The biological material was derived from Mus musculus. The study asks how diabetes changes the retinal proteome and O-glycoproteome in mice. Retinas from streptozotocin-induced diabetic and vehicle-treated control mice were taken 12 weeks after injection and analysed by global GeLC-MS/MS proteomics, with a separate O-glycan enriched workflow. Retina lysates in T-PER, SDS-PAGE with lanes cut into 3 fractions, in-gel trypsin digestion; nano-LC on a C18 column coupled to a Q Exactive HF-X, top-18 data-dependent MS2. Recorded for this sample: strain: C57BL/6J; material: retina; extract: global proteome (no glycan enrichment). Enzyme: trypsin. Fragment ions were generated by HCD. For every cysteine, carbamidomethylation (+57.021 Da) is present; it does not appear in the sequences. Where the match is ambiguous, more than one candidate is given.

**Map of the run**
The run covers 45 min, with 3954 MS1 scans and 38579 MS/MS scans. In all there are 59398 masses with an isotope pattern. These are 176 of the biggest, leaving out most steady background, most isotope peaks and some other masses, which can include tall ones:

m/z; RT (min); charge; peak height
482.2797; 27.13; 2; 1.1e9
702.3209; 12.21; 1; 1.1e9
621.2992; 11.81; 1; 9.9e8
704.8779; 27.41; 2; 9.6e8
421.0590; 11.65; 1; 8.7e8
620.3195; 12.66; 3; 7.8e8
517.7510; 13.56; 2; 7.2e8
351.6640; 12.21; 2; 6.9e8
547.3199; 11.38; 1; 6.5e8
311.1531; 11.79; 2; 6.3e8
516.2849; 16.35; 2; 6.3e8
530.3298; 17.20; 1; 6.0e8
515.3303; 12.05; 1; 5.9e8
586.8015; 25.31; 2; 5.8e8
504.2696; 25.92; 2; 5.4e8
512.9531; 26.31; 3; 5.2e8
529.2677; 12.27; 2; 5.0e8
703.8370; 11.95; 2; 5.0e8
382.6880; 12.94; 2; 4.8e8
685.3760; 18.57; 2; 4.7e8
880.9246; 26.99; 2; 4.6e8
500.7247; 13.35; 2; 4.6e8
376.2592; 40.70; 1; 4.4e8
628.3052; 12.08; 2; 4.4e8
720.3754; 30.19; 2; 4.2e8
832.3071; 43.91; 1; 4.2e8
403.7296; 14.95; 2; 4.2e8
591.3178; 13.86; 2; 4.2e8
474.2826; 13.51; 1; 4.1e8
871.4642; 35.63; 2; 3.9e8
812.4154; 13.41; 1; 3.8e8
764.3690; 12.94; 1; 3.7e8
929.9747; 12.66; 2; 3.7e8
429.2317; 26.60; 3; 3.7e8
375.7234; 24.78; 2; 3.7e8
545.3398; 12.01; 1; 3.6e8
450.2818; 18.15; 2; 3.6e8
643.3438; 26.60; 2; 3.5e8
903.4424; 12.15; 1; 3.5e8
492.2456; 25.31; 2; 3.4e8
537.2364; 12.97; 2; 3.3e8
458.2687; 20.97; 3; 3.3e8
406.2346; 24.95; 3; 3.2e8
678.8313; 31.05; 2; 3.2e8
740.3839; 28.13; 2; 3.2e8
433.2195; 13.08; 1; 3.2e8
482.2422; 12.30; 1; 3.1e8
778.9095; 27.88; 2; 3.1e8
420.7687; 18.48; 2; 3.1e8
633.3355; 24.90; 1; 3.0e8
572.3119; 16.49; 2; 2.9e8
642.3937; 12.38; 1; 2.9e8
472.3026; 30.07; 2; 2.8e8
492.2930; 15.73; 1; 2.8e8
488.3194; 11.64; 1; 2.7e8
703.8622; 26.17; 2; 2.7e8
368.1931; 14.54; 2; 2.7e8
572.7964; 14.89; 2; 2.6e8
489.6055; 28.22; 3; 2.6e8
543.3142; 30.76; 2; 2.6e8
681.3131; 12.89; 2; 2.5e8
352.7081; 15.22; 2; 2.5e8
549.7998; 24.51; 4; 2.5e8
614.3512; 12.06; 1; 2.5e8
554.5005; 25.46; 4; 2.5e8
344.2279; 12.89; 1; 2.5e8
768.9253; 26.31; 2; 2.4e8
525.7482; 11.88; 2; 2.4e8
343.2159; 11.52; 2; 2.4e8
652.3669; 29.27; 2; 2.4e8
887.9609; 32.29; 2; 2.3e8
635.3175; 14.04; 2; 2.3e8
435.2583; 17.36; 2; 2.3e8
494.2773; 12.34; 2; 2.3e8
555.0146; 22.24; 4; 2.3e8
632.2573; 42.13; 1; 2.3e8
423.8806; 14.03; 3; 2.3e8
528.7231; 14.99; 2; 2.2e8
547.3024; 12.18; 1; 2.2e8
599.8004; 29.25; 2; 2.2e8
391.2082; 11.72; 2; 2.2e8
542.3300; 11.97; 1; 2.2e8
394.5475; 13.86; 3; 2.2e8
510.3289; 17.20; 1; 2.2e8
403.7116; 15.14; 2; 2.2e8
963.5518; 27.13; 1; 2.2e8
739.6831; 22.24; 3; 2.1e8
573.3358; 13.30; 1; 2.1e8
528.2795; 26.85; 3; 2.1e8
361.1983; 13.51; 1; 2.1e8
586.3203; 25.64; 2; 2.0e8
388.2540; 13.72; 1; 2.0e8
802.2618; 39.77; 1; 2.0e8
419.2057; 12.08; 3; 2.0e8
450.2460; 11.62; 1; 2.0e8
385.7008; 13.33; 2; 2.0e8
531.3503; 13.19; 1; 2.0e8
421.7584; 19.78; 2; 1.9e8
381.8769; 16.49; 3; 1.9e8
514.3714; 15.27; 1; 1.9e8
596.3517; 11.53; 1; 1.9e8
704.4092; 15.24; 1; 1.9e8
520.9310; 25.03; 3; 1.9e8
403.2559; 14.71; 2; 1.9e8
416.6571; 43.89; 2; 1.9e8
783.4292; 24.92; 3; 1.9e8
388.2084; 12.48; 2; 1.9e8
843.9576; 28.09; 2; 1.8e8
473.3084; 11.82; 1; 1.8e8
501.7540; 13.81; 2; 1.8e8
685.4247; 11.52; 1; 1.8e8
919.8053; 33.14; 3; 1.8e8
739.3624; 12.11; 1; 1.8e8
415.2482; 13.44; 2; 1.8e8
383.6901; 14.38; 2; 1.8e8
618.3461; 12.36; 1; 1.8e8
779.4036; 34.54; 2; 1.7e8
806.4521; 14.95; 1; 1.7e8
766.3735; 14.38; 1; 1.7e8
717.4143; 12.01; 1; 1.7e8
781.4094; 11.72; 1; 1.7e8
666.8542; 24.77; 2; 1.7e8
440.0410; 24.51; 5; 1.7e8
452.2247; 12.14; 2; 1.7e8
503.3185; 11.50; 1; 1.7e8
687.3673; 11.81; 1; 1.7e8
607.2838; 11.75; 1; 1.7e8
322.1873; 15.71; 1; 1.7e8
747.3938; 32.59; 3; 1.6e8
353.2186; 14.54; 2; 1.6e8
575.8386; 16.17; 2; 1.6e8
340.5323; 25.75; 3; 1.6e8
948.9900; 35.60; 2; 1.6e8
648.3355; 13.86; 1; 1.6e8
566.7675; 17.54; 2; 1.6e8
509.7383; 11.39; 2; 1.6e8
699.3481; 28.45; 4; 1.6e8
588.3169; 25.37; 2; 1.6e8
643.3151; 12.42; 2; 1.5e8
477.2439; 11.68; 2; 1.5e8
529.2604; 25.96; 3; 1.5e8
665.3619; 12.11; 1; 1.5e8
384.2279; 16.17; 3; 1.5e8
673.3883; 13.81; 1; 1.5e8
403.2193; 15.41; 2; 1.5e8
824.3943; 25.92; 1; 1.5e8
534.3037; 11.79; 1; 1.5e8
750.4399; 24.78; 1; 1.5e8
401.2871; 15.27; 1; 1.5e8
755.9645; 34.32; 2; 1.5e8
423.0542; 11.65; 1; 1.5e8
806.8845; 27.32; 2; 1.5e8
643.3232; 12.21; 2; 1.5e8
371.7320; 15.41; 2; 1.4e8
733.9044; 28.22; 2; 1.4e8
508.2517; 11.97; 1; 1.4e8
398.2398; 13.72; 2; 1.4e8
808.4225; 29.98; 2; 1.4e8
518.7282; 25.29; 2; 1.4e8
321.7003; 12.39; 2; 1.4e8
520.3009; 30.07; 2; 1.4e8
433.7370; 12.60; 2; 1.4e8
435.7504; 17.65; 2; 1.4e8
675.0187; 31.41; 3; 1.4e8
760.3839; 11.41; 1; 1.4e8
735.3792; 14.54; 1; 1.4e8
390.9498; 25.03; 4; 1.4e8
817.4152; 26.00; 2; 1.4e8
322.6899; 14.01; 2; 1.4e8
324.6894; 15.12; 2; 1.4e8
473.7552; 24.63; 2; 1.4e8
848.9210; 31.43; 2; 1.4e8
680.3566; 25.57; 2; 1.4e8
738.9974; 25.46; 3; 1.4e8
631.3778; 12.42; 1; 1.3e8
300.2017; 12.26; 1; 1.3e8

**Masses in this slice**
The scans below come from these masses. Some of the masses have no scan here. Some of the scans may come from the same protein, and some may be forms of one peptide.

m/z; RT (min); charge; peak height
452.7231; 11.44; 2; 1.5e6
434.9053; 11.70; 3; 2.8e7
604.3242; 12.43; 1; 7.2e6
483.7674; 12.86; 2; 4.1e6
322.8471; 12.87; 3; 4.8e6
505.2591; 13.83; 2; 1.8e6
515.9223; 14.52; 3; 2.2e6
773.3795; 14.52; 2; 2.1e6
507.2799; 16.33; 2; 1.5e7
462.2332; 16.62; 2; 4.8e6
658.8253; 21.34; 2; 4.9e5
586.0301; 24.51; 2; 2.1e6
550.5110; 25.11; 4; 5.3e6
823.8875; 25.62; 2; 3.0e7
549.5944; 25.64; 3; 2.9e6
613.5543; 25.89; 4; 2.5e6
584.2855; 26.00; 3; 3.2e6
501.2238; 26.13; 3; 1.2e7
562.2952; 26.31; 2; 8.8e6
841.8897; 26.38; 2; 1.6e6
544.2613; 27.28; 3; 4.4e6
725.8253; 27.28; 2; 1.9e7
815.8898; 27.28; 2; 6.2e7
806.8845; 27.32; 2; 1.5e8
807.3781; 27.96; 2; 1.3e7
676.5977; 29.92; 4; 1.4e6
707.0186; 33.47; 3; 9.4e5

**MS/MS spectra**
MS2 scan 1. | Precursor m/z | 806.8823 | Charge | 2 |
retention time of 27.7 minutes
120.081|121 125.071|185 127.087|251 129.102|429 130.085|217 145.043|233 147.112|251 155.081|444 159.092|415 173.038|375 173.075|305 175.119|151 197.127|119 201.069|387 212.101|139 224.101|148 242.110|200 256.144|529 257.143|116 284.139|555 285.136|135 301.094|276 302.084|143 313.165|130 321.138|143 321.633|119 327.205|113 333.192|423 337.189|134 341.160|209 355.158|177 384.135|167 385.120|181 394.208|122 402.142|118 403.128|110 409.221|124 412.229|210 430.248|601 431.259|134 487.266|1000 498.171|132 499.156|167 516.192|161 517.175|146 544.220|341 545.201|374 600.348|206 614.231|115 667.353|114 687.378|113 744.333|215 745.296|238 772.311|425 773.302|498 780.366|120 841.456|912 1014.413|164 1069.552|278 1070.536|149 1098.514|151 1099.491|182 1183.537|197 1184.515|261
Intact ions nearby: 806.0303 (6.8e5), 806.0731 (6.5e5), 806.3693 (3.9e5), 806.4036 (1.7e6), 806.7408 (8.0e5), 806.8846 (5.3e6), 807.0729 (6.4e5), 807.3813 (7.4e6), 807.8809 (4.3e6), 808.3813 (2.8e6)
Candidates, best first:
1) M(ox)AQT(-h2o)NPMPGSLGPWK (possible, 50%)
2) something unlisted (possible, 50%)
Explained peaks: 129.102 [y1-18], 130.085 [y1-17], 147.112 [y1], 155.081 [b2-64], 159.092 [imm. W], 201.069 [b2-18], 333.192 [y2], 341.160 [int. GPW], 412.229 [y8-18^2+], 430.248 [y3], 487.266 [y4], 544.220 [b5], 600.348 [y5], 687.378 [y6], 772.311 [b7], 841.456 [y8], 1069.552 [y10], 1183.537 [b12]

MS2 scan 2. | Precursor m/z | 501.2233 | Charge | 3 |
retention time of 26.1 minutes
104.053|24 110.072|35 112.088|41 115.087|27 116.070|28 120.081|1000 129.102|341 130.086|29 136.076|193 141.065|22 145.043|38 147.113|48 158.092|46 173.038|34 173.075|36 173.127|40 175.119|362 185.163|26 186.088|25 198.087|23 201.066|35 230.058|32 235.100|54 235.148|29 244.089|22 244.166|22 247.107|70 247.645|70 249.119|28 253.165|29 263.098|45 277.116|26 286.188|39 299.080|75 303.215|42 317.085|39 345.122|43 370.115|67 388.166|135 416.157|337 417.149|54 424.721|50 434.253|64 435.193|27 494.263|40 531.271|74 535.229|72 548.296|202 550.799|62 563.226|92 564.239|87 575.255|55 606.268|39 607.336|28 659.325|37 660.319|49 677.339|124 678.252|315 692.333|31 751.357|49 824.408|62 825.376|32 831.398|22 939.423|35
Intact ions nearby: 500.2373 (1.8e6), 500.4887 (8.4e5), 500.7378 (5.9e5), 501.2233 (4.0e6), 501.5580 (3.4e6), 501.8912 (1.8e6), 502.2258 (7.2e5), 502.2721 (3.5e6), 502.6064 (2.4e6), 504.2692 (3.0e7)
Candidates, best first:
1) M(ox)AGS(-h2o)AFDFENMKR (possible, 45%)
2) M(ox)AGSAFD(-h2o)FENMKR (unlikely, 35%)
3) something unlisted (unlikely, 20%)
Too few site-determining ions to place the modification firmly.
Explained peaks (top candidate): 104.053 [imm. M], 112.088 [imm. R-17], 120.081 [imm. F], 141.065 [int. S(-h2o)A], 158.092 [y1-17], 175.119 [y1], 198.087 [int. AGS(-h2o)], 201.066 [b2-18], 277.116 [int. FE], 286.188 [y2-17], 303.215 [y2], 345.122 [b4], 388.166 [a5], 416.157 [b5], 434.253 [y3], 531.271 [y4-17], 535.229 [a6], 548.296 [y4], 563.226 [b6], 659.325 [y5-18], 677.339 [y5], 678.252 [b7], 824.408 [y6]

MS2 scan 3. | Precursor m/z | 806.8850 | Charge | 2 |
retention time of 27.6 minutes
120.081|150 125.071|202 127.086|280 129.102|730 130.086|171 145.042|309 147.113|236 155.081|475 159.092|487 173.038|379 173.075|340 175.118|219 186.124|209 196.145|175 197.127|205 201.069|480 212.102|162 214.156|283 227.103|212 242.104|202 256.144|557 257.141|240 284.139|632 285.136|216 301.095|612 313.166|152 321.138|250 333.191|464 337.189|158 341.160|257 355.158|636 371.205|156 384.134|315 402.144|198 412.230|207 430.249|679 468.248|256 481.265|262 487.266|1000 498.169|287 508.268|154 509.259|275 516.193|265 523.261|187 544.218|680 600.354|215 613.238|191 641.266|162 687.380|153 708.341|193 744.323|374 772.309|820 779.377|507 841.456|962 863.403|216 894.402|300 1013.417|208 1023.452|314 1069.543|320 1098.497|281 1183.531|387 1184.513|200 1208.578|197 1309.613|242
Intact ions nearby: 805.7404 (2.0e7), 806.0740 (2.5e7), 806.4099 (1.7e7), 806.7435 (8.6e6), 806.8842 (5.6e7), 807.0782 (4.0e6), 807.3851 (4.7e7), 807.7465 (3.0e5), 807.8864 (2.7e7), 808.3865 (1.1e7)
Candidates, best first:
1) M(ox)AQT(-h2o)NPMPGSLGPWK (possible, 60%)
2) something unlisted (possible, 40%)
Explained peaks: 129.102 [y1-18], 130.086 [y1-17], 147.113 [y1], 155.081 [b2-64], 159.092 [imm. W], 201.069 [b2-18], 333.191 [y2], 341.160 [int. GPW], 412.230 [y8-18^2+], 430.249 [y3], 487.266 [y4], 544.218 [b5], 600.354 [y5], 641.266 [b6], 687.380 [y6], 772.309 [b7], 841.456 [y8], 1013.417 [b10], 1069.543 [y10], 1183.531 [b12]

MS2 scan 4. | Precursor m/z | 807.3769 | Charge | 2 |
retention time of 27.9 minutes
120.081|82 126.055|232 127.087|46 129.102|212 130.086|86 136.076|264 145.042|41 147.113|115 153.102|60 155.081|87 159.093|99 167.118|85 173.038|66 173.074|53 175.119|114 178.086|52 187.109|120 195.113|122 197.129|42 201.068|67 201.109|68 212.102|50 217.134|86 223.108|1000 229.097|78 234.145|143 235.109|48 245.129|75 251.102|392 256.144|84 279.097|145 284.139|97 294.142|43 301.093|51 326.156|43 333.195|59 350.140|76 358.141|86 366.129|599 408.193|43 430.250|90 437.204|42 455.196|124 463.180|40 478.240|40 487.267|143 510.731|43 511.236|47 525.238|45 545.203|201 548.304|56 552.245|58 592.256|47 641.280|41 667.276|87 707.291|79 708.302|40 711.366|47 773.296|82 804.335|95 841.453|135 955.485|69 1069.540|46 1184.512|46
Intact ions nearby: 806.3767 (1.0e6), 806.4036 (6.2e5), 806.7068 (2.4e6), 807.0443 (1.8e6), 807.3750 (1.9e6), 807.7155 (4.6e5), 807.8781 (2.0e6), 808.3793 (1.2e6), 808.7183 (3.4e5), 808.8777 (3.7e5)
Candidates, best first:
1) M(ox)AQTN(-nh3)PMPGSLGPWK (unlikely, 25%)
2) M(ox)AQ(-nh3)TNPMPGSLGPWK (unlikely, 10%)
3) something unlisted (likely, 65%)
Too few site-determining ions to place the modification firmly.
Explained peaks (top candidate): 129.102 [y1-18], 130.086 [y1-17], 147.113 [y1], 155.081 [b2-64], 159.093 [imm. W], 201.068 [b2-18], 333.195 [y2], 430.250 [y3], 478.240 [y9-17^2+], 487.267 [y4], 545.203 [b5], 773.296 [b7], 841.453 [y8], 955.485 [y9-17], 1069.540 [y10], 1184.512 [b12]

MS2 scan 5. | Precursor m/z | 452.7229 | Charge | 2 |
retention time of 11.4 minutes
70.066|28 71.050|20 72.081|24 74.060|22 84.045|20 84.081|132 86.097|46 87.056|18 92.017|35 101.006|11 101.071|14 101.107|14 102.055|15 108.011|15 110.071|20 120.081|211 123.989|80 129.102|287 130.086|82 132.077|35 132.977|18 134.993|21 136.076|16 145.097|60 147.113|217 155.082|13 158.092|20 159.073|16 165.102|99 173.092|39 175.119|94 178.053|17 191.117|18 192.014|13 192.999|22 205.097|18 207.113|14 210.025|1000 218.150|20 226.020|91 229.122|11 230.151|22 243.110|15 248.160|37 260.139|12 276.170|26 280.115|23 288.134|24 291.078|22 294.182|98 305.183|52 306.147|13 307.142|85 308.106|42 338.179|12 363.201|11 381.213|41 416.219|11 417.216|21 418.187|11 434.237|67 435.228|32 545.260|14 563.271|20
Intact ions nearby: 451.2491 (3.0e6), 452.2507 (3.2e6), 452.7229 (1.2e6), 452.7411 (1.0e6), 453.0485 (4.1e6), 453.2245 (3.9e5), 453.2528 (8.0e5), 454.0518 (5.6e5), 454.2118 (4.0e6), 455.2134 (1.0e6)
Candidates, best first:
1) NQVEESAK (likely, 75%)
2) something unlisted (unlikely, 25%)
Explained peaks: 72.081 [imm. V], 84.045 [imm. E-18], 84.081 [imm. K-17], 87.056 [a1], 101.071 [imm. Q], 101.107 [imm. K], 102.055 [imm. E], 129.102 [y1-18], 130.086 [y1-17], 147.113 [y1], 218.150 [y2], 243.110 [b2], 305.183 [y3], 416.219 [y4-18], 545.260 [y5-18], 563.271 [y5]

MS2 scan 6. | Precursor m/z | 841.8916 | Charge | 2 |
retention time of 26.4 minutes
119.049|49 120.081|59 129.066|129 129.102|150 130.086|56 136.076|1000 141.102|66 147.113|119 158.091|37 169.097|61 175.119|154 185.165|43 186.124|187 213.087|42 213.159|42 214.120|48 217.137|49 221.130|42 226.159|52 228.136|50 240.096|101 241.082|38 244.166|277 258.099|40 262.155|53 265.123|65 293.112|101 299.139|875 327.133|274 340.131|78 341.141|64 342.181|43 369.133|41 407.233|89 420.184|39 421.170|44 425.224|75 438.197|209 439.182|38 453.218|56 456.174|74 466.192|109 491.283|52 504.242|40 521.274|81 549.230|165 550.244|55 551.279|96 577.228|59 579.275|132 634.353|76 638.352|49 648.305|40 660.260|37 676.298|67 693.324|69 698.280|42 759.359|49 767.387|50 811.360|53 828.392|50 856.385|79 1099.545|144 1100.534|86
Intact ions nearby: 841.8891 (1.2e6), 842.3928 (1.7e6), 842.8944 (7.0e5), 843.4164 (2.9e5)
Candidates, best first:
1) YYEQPDN(-nh3)GVLNYPK (likely, 65%)
2) something unlisted (unlikely, 35%)
Explained peaks: 129.102 [y1-18], 130.086 [y1-17], 136.076 [imm. Y], 147.113 [y1], 185.165 [int. VL-28], 213.087 [int. PD], 213.159 [int. VL], 228.136 [int. LN], 244.166 [y2], 293.112 [int. YE], 299.139 [a2], 327.133 [b2], 407.233 [y3], 421.170 [int. YEQ], 456.174 [b3], 466.192 [int. PDN(-nh3)GV], 504.242 [y4-17], 521.274 [y4], 579.275 [int. PDN(-nh3)GVL], 634.353 [y5], 1099.545 [y10]

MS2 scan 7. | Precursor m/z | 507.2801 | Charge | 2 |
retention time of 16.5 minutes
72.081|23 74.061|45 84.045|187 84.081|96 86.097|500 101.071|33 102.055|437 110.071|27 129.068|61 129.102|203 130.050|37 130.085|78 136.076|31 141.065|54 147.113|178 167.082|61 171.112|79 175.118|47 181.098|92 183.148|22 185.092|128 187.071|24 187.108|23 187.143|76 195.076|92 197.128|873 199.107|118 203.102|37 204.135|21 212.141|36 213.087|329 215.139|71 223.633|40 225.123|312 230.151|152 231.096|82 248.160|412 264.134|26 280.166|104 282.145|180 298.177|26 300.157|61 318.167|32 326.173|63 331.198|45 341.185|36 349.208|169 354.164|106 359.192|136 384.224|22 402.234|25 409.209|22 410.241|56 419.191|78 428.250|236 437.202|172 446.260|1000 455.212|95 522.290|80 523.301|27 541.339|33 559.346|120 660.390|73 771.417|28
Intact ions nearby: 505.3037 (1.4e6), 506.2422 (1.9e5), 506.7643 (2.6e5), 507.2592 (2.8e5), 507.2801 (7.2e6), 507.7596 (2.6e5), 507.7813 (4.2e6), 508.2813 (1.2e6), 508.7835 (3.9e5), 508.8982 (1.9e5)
Candidates, best first:
1) E(-h2o)LETLPTTK (possible, 50%)
2) ELE(-h2o)TLPTTK (unlikely, 35%)
3) something unlisted (unlikely, 15%)
Too few site-determining ions to place the modification firmly.
Explained peaks (top candidate): 74.061 [imm. T], 84.045 [a1], 84.081 [imm. K-17], 86.097 [imm. L/I], 102.055 [imm. E], 129.102 [y1-18], 130.085 [y1-17], 147.113 [y1], 171.112 [int. PT-28], 181.098 [int. PT-18], 185.092 [int. TT-18], 187.143 [int. TL-28], 197.128 [a2], 199.107 [int. PT], 203.102 [int. TT], 213.087 [int. ET-18], 215.139 [int. TL], 223.633 [y4^2+], 225.123 [b2], 230.151 [y2-18], 231.096 [int. ET], 248.160 [y2], 282.145 [int. PTT-18], 300.157 [int. PTT], 326.173 [a3], 331.198 [y3-18], 349.208 [y3], 354.164 [b3], 428.250 [y4-18], 437.202 [b4-18], 446.260 [y4], 455.212 [b4], 541.339 [y5-18], 559.346 [y5], 660.390 [y6], 771.417 [y7-18]

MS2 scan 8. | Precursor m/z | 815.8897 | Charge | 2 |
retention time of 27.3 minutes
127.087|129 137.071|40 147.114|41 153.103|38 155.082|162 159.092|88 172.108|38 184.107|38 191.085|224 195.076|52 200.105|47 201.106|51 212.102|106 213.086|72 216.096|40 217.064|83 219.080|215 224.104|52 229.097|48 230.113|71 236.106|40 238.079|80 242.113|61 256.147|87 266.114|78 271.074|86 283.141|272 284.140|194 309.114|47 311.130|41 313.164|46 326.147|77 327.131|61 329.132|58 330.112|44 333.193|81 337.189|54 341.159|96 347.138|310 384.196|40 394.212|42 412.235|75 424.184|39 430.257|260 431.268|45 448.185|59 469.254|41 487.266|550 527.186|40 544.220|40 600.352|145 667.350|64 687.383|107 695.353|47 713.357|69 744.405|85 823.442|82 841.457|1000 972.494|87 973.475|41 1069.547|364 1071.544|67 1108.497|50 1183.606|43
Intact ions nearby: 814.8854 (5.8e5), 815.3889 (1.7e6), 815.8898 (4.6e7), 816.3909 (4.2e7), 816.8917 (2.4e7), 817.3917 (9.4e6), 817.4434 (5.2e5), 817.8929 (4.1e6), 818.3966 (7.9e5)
Candidates, best first:
1) M(ox)AQTNPMPGSLGPWK (confident, 99%)
Explained peaks: 147.114 [y1], 155.082 [b2-64], 159.092 [imm. W], 172.108 [int. AQ-28], 184.107 [int. NP-28], 191.085 [a2], 200.105 [int. AQ], 212.102 [int. NP], 216.096 [int. TN], 219.080 [b2], 224.104 [int. PGS-18], 230.113 [int. QT], 242.113 [int. PGS], 256.147 [int. PW-28], 283.141 [b3-64], 284.140 [int. PW], 329.132 [b3-18], 330.112 [b3-17], 333.193 [y2], 341.159 [int. GPW], 347.138 [b3], 412.235 [y3-18], 448.185 [b4], 469.254 [y4-18], 487.266 [y4], 544.220 [b5-18], 600.352 [y5], 687.383 [y6], 744.405 [y7], 823.442 [y8-18], 841.457 [y8], 972.494 [y9], 1069.547 [y10], 1183.606 [y11]

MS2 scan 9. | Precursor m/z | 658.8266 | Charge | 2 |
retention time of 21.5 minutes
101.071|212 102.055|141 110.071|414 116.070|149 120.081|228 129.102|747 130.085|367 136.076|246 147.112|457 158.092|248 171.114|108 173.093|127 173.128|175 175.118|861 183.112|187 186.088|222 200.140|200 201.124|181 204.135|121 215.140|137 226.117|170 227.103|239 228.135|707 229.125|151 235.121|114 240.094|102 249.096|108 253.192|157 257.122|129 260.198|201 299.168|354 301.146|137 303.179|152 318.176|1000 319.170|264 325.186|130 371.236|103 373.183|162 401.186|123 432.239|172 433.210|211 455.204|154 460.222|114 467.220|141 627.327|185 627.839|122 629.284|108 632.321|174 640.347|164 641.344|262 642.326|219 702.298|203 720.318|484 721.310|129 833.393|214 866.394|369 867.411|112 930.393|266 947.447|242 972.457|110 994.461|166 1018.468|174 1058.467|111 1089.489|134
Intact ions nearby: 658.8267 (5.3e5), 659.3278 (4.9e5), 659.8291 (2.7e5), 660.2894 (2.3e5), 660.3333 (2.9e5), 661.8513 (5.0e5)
Candidates, best first:
1) INAANIATDDE(me)R (probable, 90%)
Explained peaks: 158.092 [y1-17], 175.118 [y1], 200.140 [a2], 228.135 [b2], 257.122 [int. NAA], 299.168 [b3], 301.146 [y2-17], 318.176 [y2], 433.210 [y3], 467.220 [b5-17], 702.298 [y6-18], 720.318 [y6], 833.393 [y7], 867.411 [b9-17], 947.447 [y8], 1018.468 [y9]

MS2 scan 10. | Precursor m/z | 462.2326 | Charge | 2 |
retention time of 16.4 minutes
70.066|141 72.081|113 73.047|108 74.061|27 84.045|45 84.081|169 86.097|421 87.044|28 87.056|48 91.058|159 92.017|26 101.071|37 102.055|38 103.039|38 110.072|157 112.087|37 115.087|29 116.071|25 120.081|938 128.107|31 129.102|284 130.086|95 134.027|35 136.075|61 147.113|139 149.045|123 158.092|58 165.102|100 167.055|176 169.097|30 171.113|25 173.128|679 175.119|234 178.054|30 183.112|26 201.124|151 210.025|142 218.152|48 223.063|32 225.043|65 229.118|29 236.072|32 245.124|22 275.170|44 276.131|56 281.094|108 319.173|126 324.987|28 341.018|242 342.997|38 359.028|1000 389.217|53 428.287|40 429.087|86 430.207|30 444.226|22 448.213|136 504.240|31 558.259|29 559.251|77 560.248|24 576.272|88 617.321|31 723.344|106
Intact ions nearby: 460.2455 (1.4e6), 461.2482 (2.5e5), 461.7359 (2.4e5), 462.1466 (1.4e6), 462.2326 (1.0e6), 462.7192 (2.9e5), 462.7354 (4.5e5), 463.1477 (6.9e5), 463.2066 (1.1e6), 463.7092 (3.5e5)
Candidates, best first:
1) SLFQEGSR (confident, 99%)
Explained peaks: 84.045 [imm. E-18], 86.097 [imm. L/I], 101.071 [imm. Q], 102.055 [imm. E], 112.087 [imm. R-17], 120.081 [imm. F], 158.092 [y1-17], 173.128 [a2], 175.119 [y1], 183.112 [b2-18], 201.124 [b2], 245.124 [y2-17], 319.173 [y3], 389.217 [int. LFQ], 430.207 [y4-18], 448.213 [y4], 558.259 [y5-18], 559.251 [y5-17], 576.272 [y5], 723.344 [y6]

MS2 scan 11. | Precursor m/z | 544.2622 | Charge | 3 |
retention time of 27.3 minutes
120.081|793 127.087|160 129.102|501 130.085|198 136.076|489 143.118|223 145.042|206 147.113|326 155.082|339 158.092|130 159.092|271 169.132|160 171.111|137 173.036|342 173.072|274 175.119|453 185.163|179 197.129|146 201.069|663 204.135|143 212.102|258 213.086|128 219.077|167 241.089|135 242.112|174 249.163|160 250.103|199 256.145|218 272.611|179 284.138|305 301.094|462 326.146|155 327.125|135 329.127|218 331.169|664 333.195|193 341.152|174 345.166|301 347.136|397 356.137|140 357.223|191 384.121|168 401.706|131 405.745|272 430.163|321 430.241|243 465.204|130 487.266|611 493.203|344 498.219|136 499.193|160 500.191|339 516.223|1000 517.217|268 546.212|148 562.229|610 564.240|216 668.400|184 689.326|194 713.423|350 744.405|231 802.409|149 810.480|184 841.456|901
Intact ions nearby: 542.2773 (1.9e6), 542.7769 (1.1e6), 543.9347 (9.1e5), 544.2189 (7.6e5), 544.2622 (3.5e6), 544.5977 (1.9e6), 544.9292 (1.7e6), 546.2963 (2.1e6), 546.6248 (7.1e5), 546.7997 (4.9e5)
The same neutral mass as scan 8, in a different charge state and at about the same time. Recurring here: scan 8's b2, b3, y1, y2, y4, y7 and y8.
Candidates, best first:
1) M(ox)AQTNPMPGSLGPWK (confident, 99%)
Explained peaks: 129.102 [y1-18], 130.085 [y1-17], 147.113 [y1], 155.082 [b2-64], 159.092 [imm. W], 201.069 [b2-18], 219.077 [b2], 242.112 [int. PGS], 329.127 [b3-18], 333.195 [y2], 347.136 [b3], 430.241 [y3], 487.266 [y4], 562.229 [b5], 744.405 [y7], 841.456 [y8]

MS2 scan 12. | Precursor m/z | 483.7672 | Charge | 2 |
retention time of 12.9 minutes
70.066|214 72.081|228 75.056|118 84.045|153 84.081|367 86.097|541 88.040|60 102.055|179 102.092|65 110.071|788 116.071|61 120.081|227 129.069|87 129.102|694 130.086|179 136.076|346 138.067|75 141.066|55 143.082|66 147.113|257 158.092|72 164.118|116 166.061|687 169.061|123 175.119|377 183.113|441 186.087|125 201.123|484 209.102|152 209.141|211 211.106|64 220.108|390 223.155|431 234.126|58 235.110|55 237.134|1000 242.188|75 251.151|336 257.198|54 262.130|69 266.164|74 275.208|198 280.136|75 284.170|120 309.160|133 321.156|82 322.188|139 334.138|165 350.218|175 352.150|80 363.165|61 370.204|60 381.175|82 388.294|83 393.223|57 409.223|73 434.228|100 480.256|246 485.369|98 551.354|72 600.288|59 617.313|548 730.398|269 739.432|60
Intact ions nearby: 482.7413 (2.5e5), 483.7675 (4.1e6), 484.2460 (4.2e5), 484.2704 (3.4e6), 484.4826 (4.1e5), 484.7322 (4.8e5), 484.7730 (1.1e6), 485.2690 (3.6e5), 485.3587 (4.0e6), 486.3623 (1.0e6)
Candidates, best first:
1) VHIHAAYR (confident, 99%)
Explained peaks: 72.081 [imm. V], 86.097 [imm. L/I], 110.071 [imm. H], 136.076 [imm. Y], 158.092 [y1-17], 175.119 [y1], 209.141 [a2], 237.134 [b2], 309.160 [y5^2+], 321.156 [y2-17], 322.188 [int. IHA], 350.218 [b3], 393.223 [int. IHAA], 409.223 [y3], 434.228 [y7^2+], 480.256 [y4], 600.288 [y5-17], 617.313 [y5], 730.398 [y6]

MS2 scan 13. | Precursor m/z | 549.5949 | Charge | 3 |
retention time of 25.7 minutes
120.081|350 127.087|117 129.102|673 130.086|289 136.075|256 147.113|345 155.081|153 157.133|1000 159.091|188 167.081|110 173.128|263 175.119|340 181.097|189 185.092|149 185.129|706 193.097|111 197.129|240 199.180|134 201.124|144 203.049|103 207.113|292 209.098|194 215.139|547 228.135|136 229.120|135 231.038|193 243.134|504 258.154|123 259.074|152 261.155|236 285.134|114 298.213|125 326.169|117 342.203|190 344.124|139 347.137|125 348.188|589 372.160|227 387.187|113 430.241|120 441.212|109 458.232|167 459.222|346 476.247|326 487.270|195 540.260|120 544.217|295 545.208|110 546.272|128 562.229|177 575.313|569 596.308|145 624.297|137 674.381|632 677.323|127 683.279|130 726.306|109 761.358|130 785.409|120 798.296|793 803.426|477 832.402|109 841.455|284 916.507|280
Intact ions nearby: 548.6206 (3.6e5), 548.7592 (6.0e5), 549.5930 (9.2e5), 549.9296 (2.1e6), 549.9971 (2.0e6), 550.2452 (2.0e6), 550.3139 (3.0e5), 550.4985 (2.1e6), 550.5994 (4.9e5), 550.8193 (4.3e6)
Compared with scan 8, the neutral mass is about 16.00 Da heavier. The peaks in common include scan 8's b3, y1, y4 and y8.
Candidates, best first:
1) M(ox)AQTNPM(ox)PGSLGPWK (probable, 90%)
Explained peaks: 129.102 [y1-18], 130.086 [y1-17], 147.113 [y1], 155.081 [b2-64], 159.091 [imm. W], 207.113 [y3-17^2+], 347.137 [b3], 430.241 [y3], 487.270 [y4], 544.217 [b5-18], 562.229 [b5], 841.455 [y8]

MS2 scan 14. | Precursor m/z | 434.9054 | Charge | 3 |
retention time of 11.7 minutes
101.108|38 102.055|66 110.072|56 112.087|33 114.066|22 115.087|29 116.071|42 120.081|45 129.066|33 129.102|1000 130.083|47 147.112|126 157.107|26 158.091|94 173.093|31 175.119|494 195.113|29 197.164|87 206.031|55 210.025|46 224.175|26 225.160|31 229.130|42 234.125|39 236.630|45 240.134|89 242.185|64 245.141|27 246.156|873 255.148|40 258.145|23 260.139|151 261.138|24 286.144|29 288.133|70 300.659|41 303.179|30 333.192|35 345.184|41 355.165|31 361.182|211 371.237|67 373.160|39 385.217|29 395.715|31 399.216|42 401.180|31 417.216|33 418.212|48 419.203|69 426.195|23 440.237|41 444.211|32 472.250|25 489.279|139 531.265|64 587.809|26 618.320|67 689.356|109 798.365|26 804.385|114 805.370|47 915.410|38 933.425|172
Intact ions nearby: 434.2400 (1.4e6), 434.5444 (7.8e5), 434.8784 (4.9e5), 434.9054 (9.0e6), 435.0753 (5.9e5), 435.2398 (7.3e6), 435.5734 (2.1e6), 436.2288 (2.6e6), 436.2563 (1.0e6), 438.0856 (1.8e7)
Candidates, best first:
1) KIKEIQ(deam)NTGDR (possible, 55%)
2) KIKEIQN(deam)TGDR (possible, 40%)
Too few site-determining ions to place the modification firmly.
Explained peaks (top candidate): 101.108 [a1], 102.055 [imm. E], 112.087 [imm. R-17], 157.107 [y1-18], 158.091 [y1-17], 175.119 [y1], 224.175 [b2-18], 225.160 [b2-17], 242.185 [b2], 531.265 [y9^2+], 587.809 [y10^2+], 804.385 [y7], 915.410 [y8-18], 933.425 [y8]

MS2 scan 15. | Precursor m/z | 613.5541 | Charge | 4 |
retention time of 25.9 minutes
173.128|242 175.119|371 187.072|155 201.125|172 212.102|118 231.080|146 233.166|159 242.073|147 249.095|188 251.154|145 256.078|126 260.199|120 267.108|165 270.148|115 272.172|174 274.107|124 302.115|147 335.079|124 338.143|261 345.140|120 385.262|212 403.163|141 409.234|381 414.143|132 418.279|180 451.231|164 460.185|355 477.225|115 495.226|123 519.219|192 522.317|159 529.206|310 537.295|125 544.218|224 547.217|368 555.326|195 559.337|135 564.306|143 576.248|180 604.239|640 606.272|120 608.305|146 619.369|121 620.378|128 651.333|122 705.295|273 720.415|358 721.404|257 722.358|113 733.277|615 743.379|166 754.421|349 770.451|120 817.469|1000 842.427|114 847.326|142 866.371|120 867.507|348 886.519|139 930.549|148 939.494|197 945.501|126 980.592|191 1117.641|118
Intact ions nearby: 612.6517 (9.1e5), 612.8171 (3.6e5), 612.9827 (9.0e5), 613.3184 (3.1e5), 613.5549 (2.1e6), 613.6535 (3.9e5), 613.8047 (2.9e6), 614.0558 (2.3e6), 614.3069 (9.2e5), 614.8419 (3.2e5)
Candidates, best first:
1) M(ox)TATGS(-h2o)GENSTVAEHLIAQHSAIK (unlikely, 20%)
2) M(ox)TAT(-h2o)GSGENSTVAEHLIAQHSAIK (unlikely, 20%)
3) M(ox)TATGSGE(-h2o)NSTVAEHLIAQHSAIK (unlikely, 15%)
4) M(ox)T(-h2o)ATGSGENSTVAEHLIAQHSAIK (unlikely, 15%)
5) something unlisted (unlikely, 30%)
Too few site-determining ions to place the modification firmly.
Explained peaks (top candidate): 201.125 [y4-17^2+], 231.080 [b2-18], 249.095 [b2], 260.199 [y2], 302.115 [b3-18], 338.143 [int. AEH], 403.163 [b4-18], 451.231 [int. AEHL], 460.185 [b5-18], 529.206 [b6-18], 547.217 [b6], 555.326 [y5], 559.337 [y10^2+], 576.248 [a7], 604.239 [b7], 733.277 [b8], 754.421 [y7], 847.326 [b9], 867.507 [y8], 980.592 [y9], 1117.641 [y10]

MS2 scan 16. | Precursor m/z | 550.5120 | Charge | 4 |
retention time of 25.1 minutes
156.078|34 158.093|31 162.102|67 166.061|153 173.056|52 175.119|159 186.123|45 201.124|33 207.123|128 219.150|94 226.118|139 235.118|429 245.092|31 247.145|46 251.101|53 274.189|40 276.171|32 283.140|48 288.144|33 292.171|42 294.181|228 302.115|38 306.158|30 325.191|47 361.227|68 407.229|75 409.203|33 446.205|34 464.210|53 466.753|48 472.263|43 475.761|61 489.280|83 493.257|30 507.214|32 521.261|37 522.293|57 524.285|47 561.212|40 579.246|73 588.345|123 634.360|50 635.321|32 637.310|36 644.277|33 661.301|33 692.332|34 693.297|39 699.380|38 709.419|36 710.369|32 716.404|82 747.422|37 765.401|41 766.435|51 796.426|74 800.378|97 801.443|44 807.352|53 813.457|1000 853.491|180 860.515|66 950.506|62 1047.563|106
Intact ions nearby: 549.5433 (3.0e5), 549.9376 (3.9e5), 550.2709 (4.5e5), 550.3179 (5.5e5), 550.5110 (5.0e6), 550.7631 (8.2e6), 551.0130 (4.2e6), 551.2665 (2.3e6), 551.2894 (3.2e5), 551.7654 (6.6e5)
Candidates, best first: no confident match

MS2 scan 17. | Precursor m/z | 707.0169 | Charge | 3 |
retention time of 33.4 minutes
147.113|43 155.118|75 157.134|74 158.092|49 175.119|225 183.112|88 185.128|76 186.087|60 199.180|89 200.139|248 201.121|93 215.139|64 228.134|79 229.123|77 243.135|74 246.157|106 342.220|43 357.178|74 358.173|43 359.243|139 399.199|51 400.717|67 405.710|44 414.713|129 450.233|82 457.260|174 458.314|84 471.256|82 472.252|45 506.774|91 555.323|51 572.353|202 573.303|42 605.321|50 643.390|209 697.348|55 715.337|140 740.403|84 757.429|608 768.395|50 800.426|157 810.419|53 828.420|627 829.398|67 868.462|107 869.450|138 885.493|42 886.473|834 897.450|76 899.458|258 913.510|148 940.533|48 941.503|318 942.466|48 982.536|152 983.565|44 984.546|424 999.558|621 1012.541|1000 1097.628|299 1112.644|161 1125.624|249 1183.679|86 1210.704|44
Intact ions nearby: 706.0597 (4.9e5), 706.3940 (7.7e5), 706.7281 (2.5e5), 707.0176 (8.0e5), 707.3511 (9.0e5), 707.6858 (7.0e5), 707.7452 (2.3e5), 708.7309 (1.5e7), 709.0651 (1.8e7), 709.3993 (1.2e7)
Candidates, best first:
1) NIEVMNSFELLSHTVEEK (probable, 90%)
Explained peaks: 147.113 [y1], 200.139 [a2], 228.134 [b2], 357.178 [b3], 605.321 [y5], 829.398 [y7]

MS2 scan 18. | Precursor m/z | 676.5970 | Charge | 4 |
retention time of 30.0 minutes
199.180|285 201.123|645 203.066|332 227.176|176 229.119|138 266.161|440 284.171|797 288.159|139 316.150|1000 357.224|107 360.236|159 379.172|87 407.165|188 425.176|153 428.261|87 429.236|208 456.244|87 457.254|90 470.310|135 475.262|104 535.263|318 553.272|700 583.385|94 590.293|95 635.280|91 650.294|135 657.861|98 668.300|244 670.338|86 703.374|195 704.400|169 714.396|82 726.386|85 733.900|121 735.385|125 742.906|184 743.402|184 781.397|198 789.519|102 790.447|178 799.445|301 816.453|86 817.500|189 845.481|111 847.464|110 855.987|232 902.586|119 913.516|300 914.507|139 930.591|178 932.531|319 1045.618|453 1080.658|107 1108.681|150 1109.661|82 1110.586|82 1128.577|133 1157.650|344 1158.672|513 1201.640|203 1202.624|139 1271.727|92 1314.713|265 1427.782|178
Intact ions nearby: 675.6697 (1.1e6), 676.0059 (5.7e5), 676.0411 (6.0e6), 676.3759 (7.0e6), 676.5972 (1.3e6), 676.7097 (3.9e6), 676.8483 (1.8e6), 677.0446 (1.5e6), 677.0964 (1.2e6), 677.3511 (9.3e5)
Candidates, best first:
1) DINAYNGETPTEKLPFPIIDDKGR (probable, 90%)
Explained peaks: 201.123 [a2], 229.119 [b2], 360.236 [y3], 457.254 [y8^2+], 475.262 [y4], 590.293 [y5], 703.374 [y6], 799.445 [y7-17], 816.453 [y7], 913.516 [y8], 1157.650 [y10]
Probable second peptide in the scan: SDILLSLRPLHIDGPDHK [z=3] - 203.066 [b2], 284.171 [y2], 316.150 [b3], 429.236 [b4], 553.272 [y5], 668.300 [y6], 1108.681 [b10], 1128.577 [y10]

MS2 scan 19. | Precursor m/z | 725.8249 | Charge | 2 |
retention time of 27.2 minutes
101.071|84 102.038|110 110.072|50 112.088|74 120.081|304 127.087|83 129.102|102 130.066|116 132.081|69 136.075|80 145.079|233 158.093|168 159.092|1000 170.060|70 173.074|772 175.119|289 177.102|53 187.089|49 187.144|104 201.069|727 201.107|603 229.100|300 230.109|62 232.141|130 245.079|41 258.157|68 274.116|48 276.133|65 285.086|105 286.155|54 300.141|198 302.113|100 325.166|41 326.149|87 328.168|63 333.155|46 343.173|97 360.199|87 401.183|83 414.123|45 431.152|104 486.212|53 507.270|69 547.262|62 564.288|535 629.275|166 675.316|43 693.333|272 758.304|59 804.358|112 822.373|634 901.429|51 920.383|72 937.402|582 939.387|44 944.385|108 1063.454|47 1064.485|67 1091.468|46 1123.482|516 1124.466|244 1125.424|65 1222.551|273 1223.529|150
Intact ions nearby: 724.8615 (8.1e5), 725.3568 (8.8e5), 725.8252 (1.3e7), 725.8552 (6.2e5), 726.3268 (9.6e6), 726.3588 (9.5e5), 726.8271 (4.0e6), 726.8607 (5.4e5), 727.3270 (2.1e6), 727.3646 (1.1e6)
Candidates, best first: no peptide assigned

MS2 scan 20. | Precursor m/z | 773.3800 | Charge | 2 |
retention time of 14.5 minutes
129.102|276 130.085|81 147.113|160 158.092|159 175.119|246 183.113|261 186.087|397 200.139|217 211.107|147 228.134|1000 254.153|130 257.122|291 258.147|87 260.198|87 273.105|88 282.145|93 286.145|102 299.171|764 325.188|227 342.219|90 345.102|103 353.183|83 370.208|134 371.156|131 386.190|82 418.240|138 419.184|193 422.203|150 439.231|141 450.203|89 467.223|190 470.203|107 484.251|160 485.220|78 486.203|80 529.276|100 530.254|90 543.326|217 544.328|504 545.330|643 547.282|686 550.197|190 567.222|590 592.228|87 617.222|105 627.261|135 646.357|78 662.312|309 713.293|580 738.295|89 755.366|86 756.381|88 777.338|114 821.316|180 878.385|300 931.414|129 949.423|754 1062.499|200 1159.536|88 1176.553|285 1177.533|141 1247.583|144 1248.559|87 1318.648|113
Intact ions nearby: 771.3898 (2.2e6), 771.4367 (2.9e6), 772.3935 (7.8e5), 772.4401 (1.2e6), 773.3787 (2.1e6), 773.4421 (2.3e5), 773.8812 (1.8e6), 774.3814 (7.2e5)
Compared with scan 9, this peptide measures about 229.11 Da heavier. Shared peaks include scan 9's b2 and b3. Moved by the same mass: that scan's y2 to 547.282 (y4 here), y3 to 662.312 (y5 here), y6 to 949.423 (y8 here), y7 to 1062.499 (y9 here), y8 to 1176.553 (y10 here).
Candidates, best first:
1) INAANIATDDERDK (confident, 99%)
Explained peaks: 129.102 [y1-18], 130.085 [y1-17], 147.113 [y1], 158.092 [int. NA-28], 186.087 [int. NA], 200.139 [a2], 211.107 [b2-17], 228.134 [b2], 257.122 [int. NAA], 282.145 [b3-17], 299.171 [b3], 353.183 [b4-17], 370.208 [b4], 418.240 [y3], 467.223 [b5-17], 484.251 [b5], 529.276 [y4-18], 530.254 [y4-17], 547.282 [y4], 662.312 [y5], 777.338 [y6], 878.385 [y7], 931.414 [y8-18], 949.423 [y8], 1062.499 [y9], 1176.553 [y10], 1247.583 [y11]

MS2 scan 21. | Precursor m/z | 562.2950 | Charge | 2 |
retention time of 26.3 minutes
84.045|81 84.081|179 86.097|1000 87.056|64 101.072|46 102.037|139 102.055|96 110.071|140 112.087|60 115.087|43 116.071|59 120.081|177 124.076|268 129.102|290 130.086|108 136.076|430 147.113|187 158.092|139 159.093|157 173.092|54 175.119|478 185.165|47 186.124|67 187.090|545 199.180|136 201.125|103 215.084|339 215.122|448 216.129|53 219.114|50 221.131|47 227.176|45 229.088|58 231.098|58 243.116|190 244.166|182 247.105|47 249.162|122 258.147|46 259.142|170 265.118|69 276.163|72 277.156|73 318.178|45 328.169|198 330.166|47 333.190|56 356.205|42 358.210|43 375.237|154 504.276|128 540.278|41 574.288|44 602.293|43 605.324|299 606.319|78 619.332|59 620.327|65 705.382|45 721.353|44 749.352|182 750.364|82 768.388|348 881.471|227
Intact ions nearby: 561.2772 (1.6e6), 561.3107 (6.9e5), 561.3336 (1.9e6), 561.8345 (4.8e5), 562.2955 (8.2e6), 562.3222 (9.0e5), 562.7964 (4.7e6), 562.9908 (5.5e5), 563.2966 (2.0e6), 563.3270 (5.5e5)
Candidates, best first: unknown

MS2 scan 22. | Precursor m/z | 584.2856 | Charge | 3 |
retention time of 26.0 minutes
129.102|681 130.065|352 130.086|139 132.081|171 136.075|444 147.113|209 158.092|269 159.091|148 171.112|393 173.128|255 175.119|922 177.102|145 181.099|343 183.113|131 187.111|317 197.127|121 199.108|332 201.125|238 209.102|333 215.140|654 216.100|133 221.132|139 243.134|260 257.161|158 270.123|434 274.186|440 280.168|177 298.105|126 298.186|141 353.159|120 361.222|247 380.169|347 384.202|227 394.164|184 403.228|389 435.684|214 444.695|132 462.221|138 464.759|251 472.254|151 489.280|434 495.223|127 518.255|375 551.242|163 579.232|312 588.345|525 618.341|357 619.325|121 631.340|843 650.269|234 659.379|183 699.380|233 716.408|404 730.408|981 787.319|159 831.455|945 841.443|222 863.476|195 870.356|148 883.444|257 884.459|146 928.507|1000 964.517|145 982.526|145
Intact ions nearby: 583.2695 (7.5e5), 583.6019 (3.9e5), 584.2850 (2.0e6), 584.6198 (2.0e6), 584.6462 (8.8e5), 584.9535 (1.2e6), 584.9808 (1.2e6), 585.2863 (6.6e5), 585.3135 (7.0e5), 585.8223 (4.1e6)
Candidates, best first:
1) E(-h2o)WGSHAHTFQVQSVR (possible, 45%)
2) EWGS(-h2o)HAHTFQVQSVR (unlikely, 35%)
3) something unlisted (unlikely, 20%)
Too few site-determining ions to place the modification firmly.
Explained peaks (top candidate): 158.092 [y1-17], 159.091 [imm. W], 175.119 [y1], 257.161 [y2-17], 270.123 [a2], 274.186 [y2], 353.159 [int. GSHA], 361.222 [y3], 394.164 [b7^2+], 435.684 [b8-18^2+], 444.695 [b8^2+], 472.254 [y4-17], 489.280 [y4], 579.232 [b5], 588.345 [y5], 650.269 [b6], 699.380 [y6-17], 716.408 [y6], 787.319 [b7], 863.476 [y7], 870.356 [b8-18], 964.517 [y8]

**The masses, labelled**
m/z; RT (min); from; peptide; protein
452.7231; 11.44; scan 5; NQVEESAK (uncertain); -
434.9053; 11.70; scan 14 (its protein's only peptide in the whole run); KIKEIQ(deam)NTGDR (site uncertain); Plec (rests on one peptide)
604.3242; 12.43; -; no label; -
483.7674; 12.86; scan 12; VHIHAAYR; Bsg
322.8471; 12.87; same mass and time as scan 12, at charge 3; VHIHAAYR; Bsg
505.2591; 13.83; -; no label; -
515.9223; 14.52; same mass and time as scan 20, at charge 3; INAANIATDDERDK; Atp1b2
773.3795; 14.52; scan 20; INAANIATDDERDK; Atp1b2
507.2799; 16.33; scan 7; E(-h2o)LETLPTTK (site uncertain); Cryba1
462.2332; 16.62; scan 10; SLFQEGSR; Slc32a1
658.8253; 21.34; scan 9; INAANIATDDE(me)R; Atp1b2
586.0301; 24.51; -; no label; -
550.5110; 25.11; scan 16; no label; -
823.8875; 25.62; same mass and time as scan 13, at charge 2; M(ox)AQTNPM(ox)PGSLGPWK; Cryba1
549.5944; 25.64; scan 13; M(ox)AQTNPM(ox)PGSLGPWK; Cryba1
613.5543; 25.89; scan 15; M(ox)TATGS(-h2o)GENSTVAEHLIAQHSAIK (only a guess); Cops6, if the peptide is right
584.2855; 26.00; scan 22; E(-h2o)WGSHAHTFQVQSVR (only a guess); Cryba4, if the peptide is right
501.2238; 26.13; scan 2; M(ox)AGS(-h2o)AFDFENMKR (only a guess); Gdi1, if the peptide is right
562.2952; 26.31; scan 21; no label; -
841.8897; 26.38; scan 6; YYEQPDN(-nh3)GVLNYPK (uncertain); Atp1b2, if the peptide is right
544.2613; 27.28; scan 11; M(ox)AQTNPMPGSLGPWK; Cryba1
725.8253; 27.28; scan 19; no label; -
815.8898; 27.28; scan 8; M(ox)AQTNPMPGSLGPWK; Cryba1
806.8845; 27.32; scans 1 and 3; M(ox)AQT(-h2o)NPMPGSLGPWK (uncertain); Cryba1, if the peptide is right
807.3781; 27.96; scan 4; M(ox)AQTN(-nh3)PMPGSLGPWK (only a guess); Cryba1, if the peptide is right
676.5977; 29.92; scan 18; DINAYNGETPTEKLPFPIIDDKGR; Prdx6
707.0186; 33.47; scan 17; NIEVMNSFELLSHTVEEK; Cops6

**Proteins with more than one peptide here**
- Scans 7, 8, 11 and 13: 2 peptides of Beta-A3/A1 crystallin protein (Cryba1, Q9QXC6). These scans cover residues 9-32 of its 215 residues. Scans 1, 3 and 4 may belong here too.
- Scans 9 and 20: 2 peptides of Sodium/potassium-transporting ATPase subunit beta-2 (Atp1b2, P14231). These scans cover residues 263-276 of its 290 residues. Scan 6 may belong here too.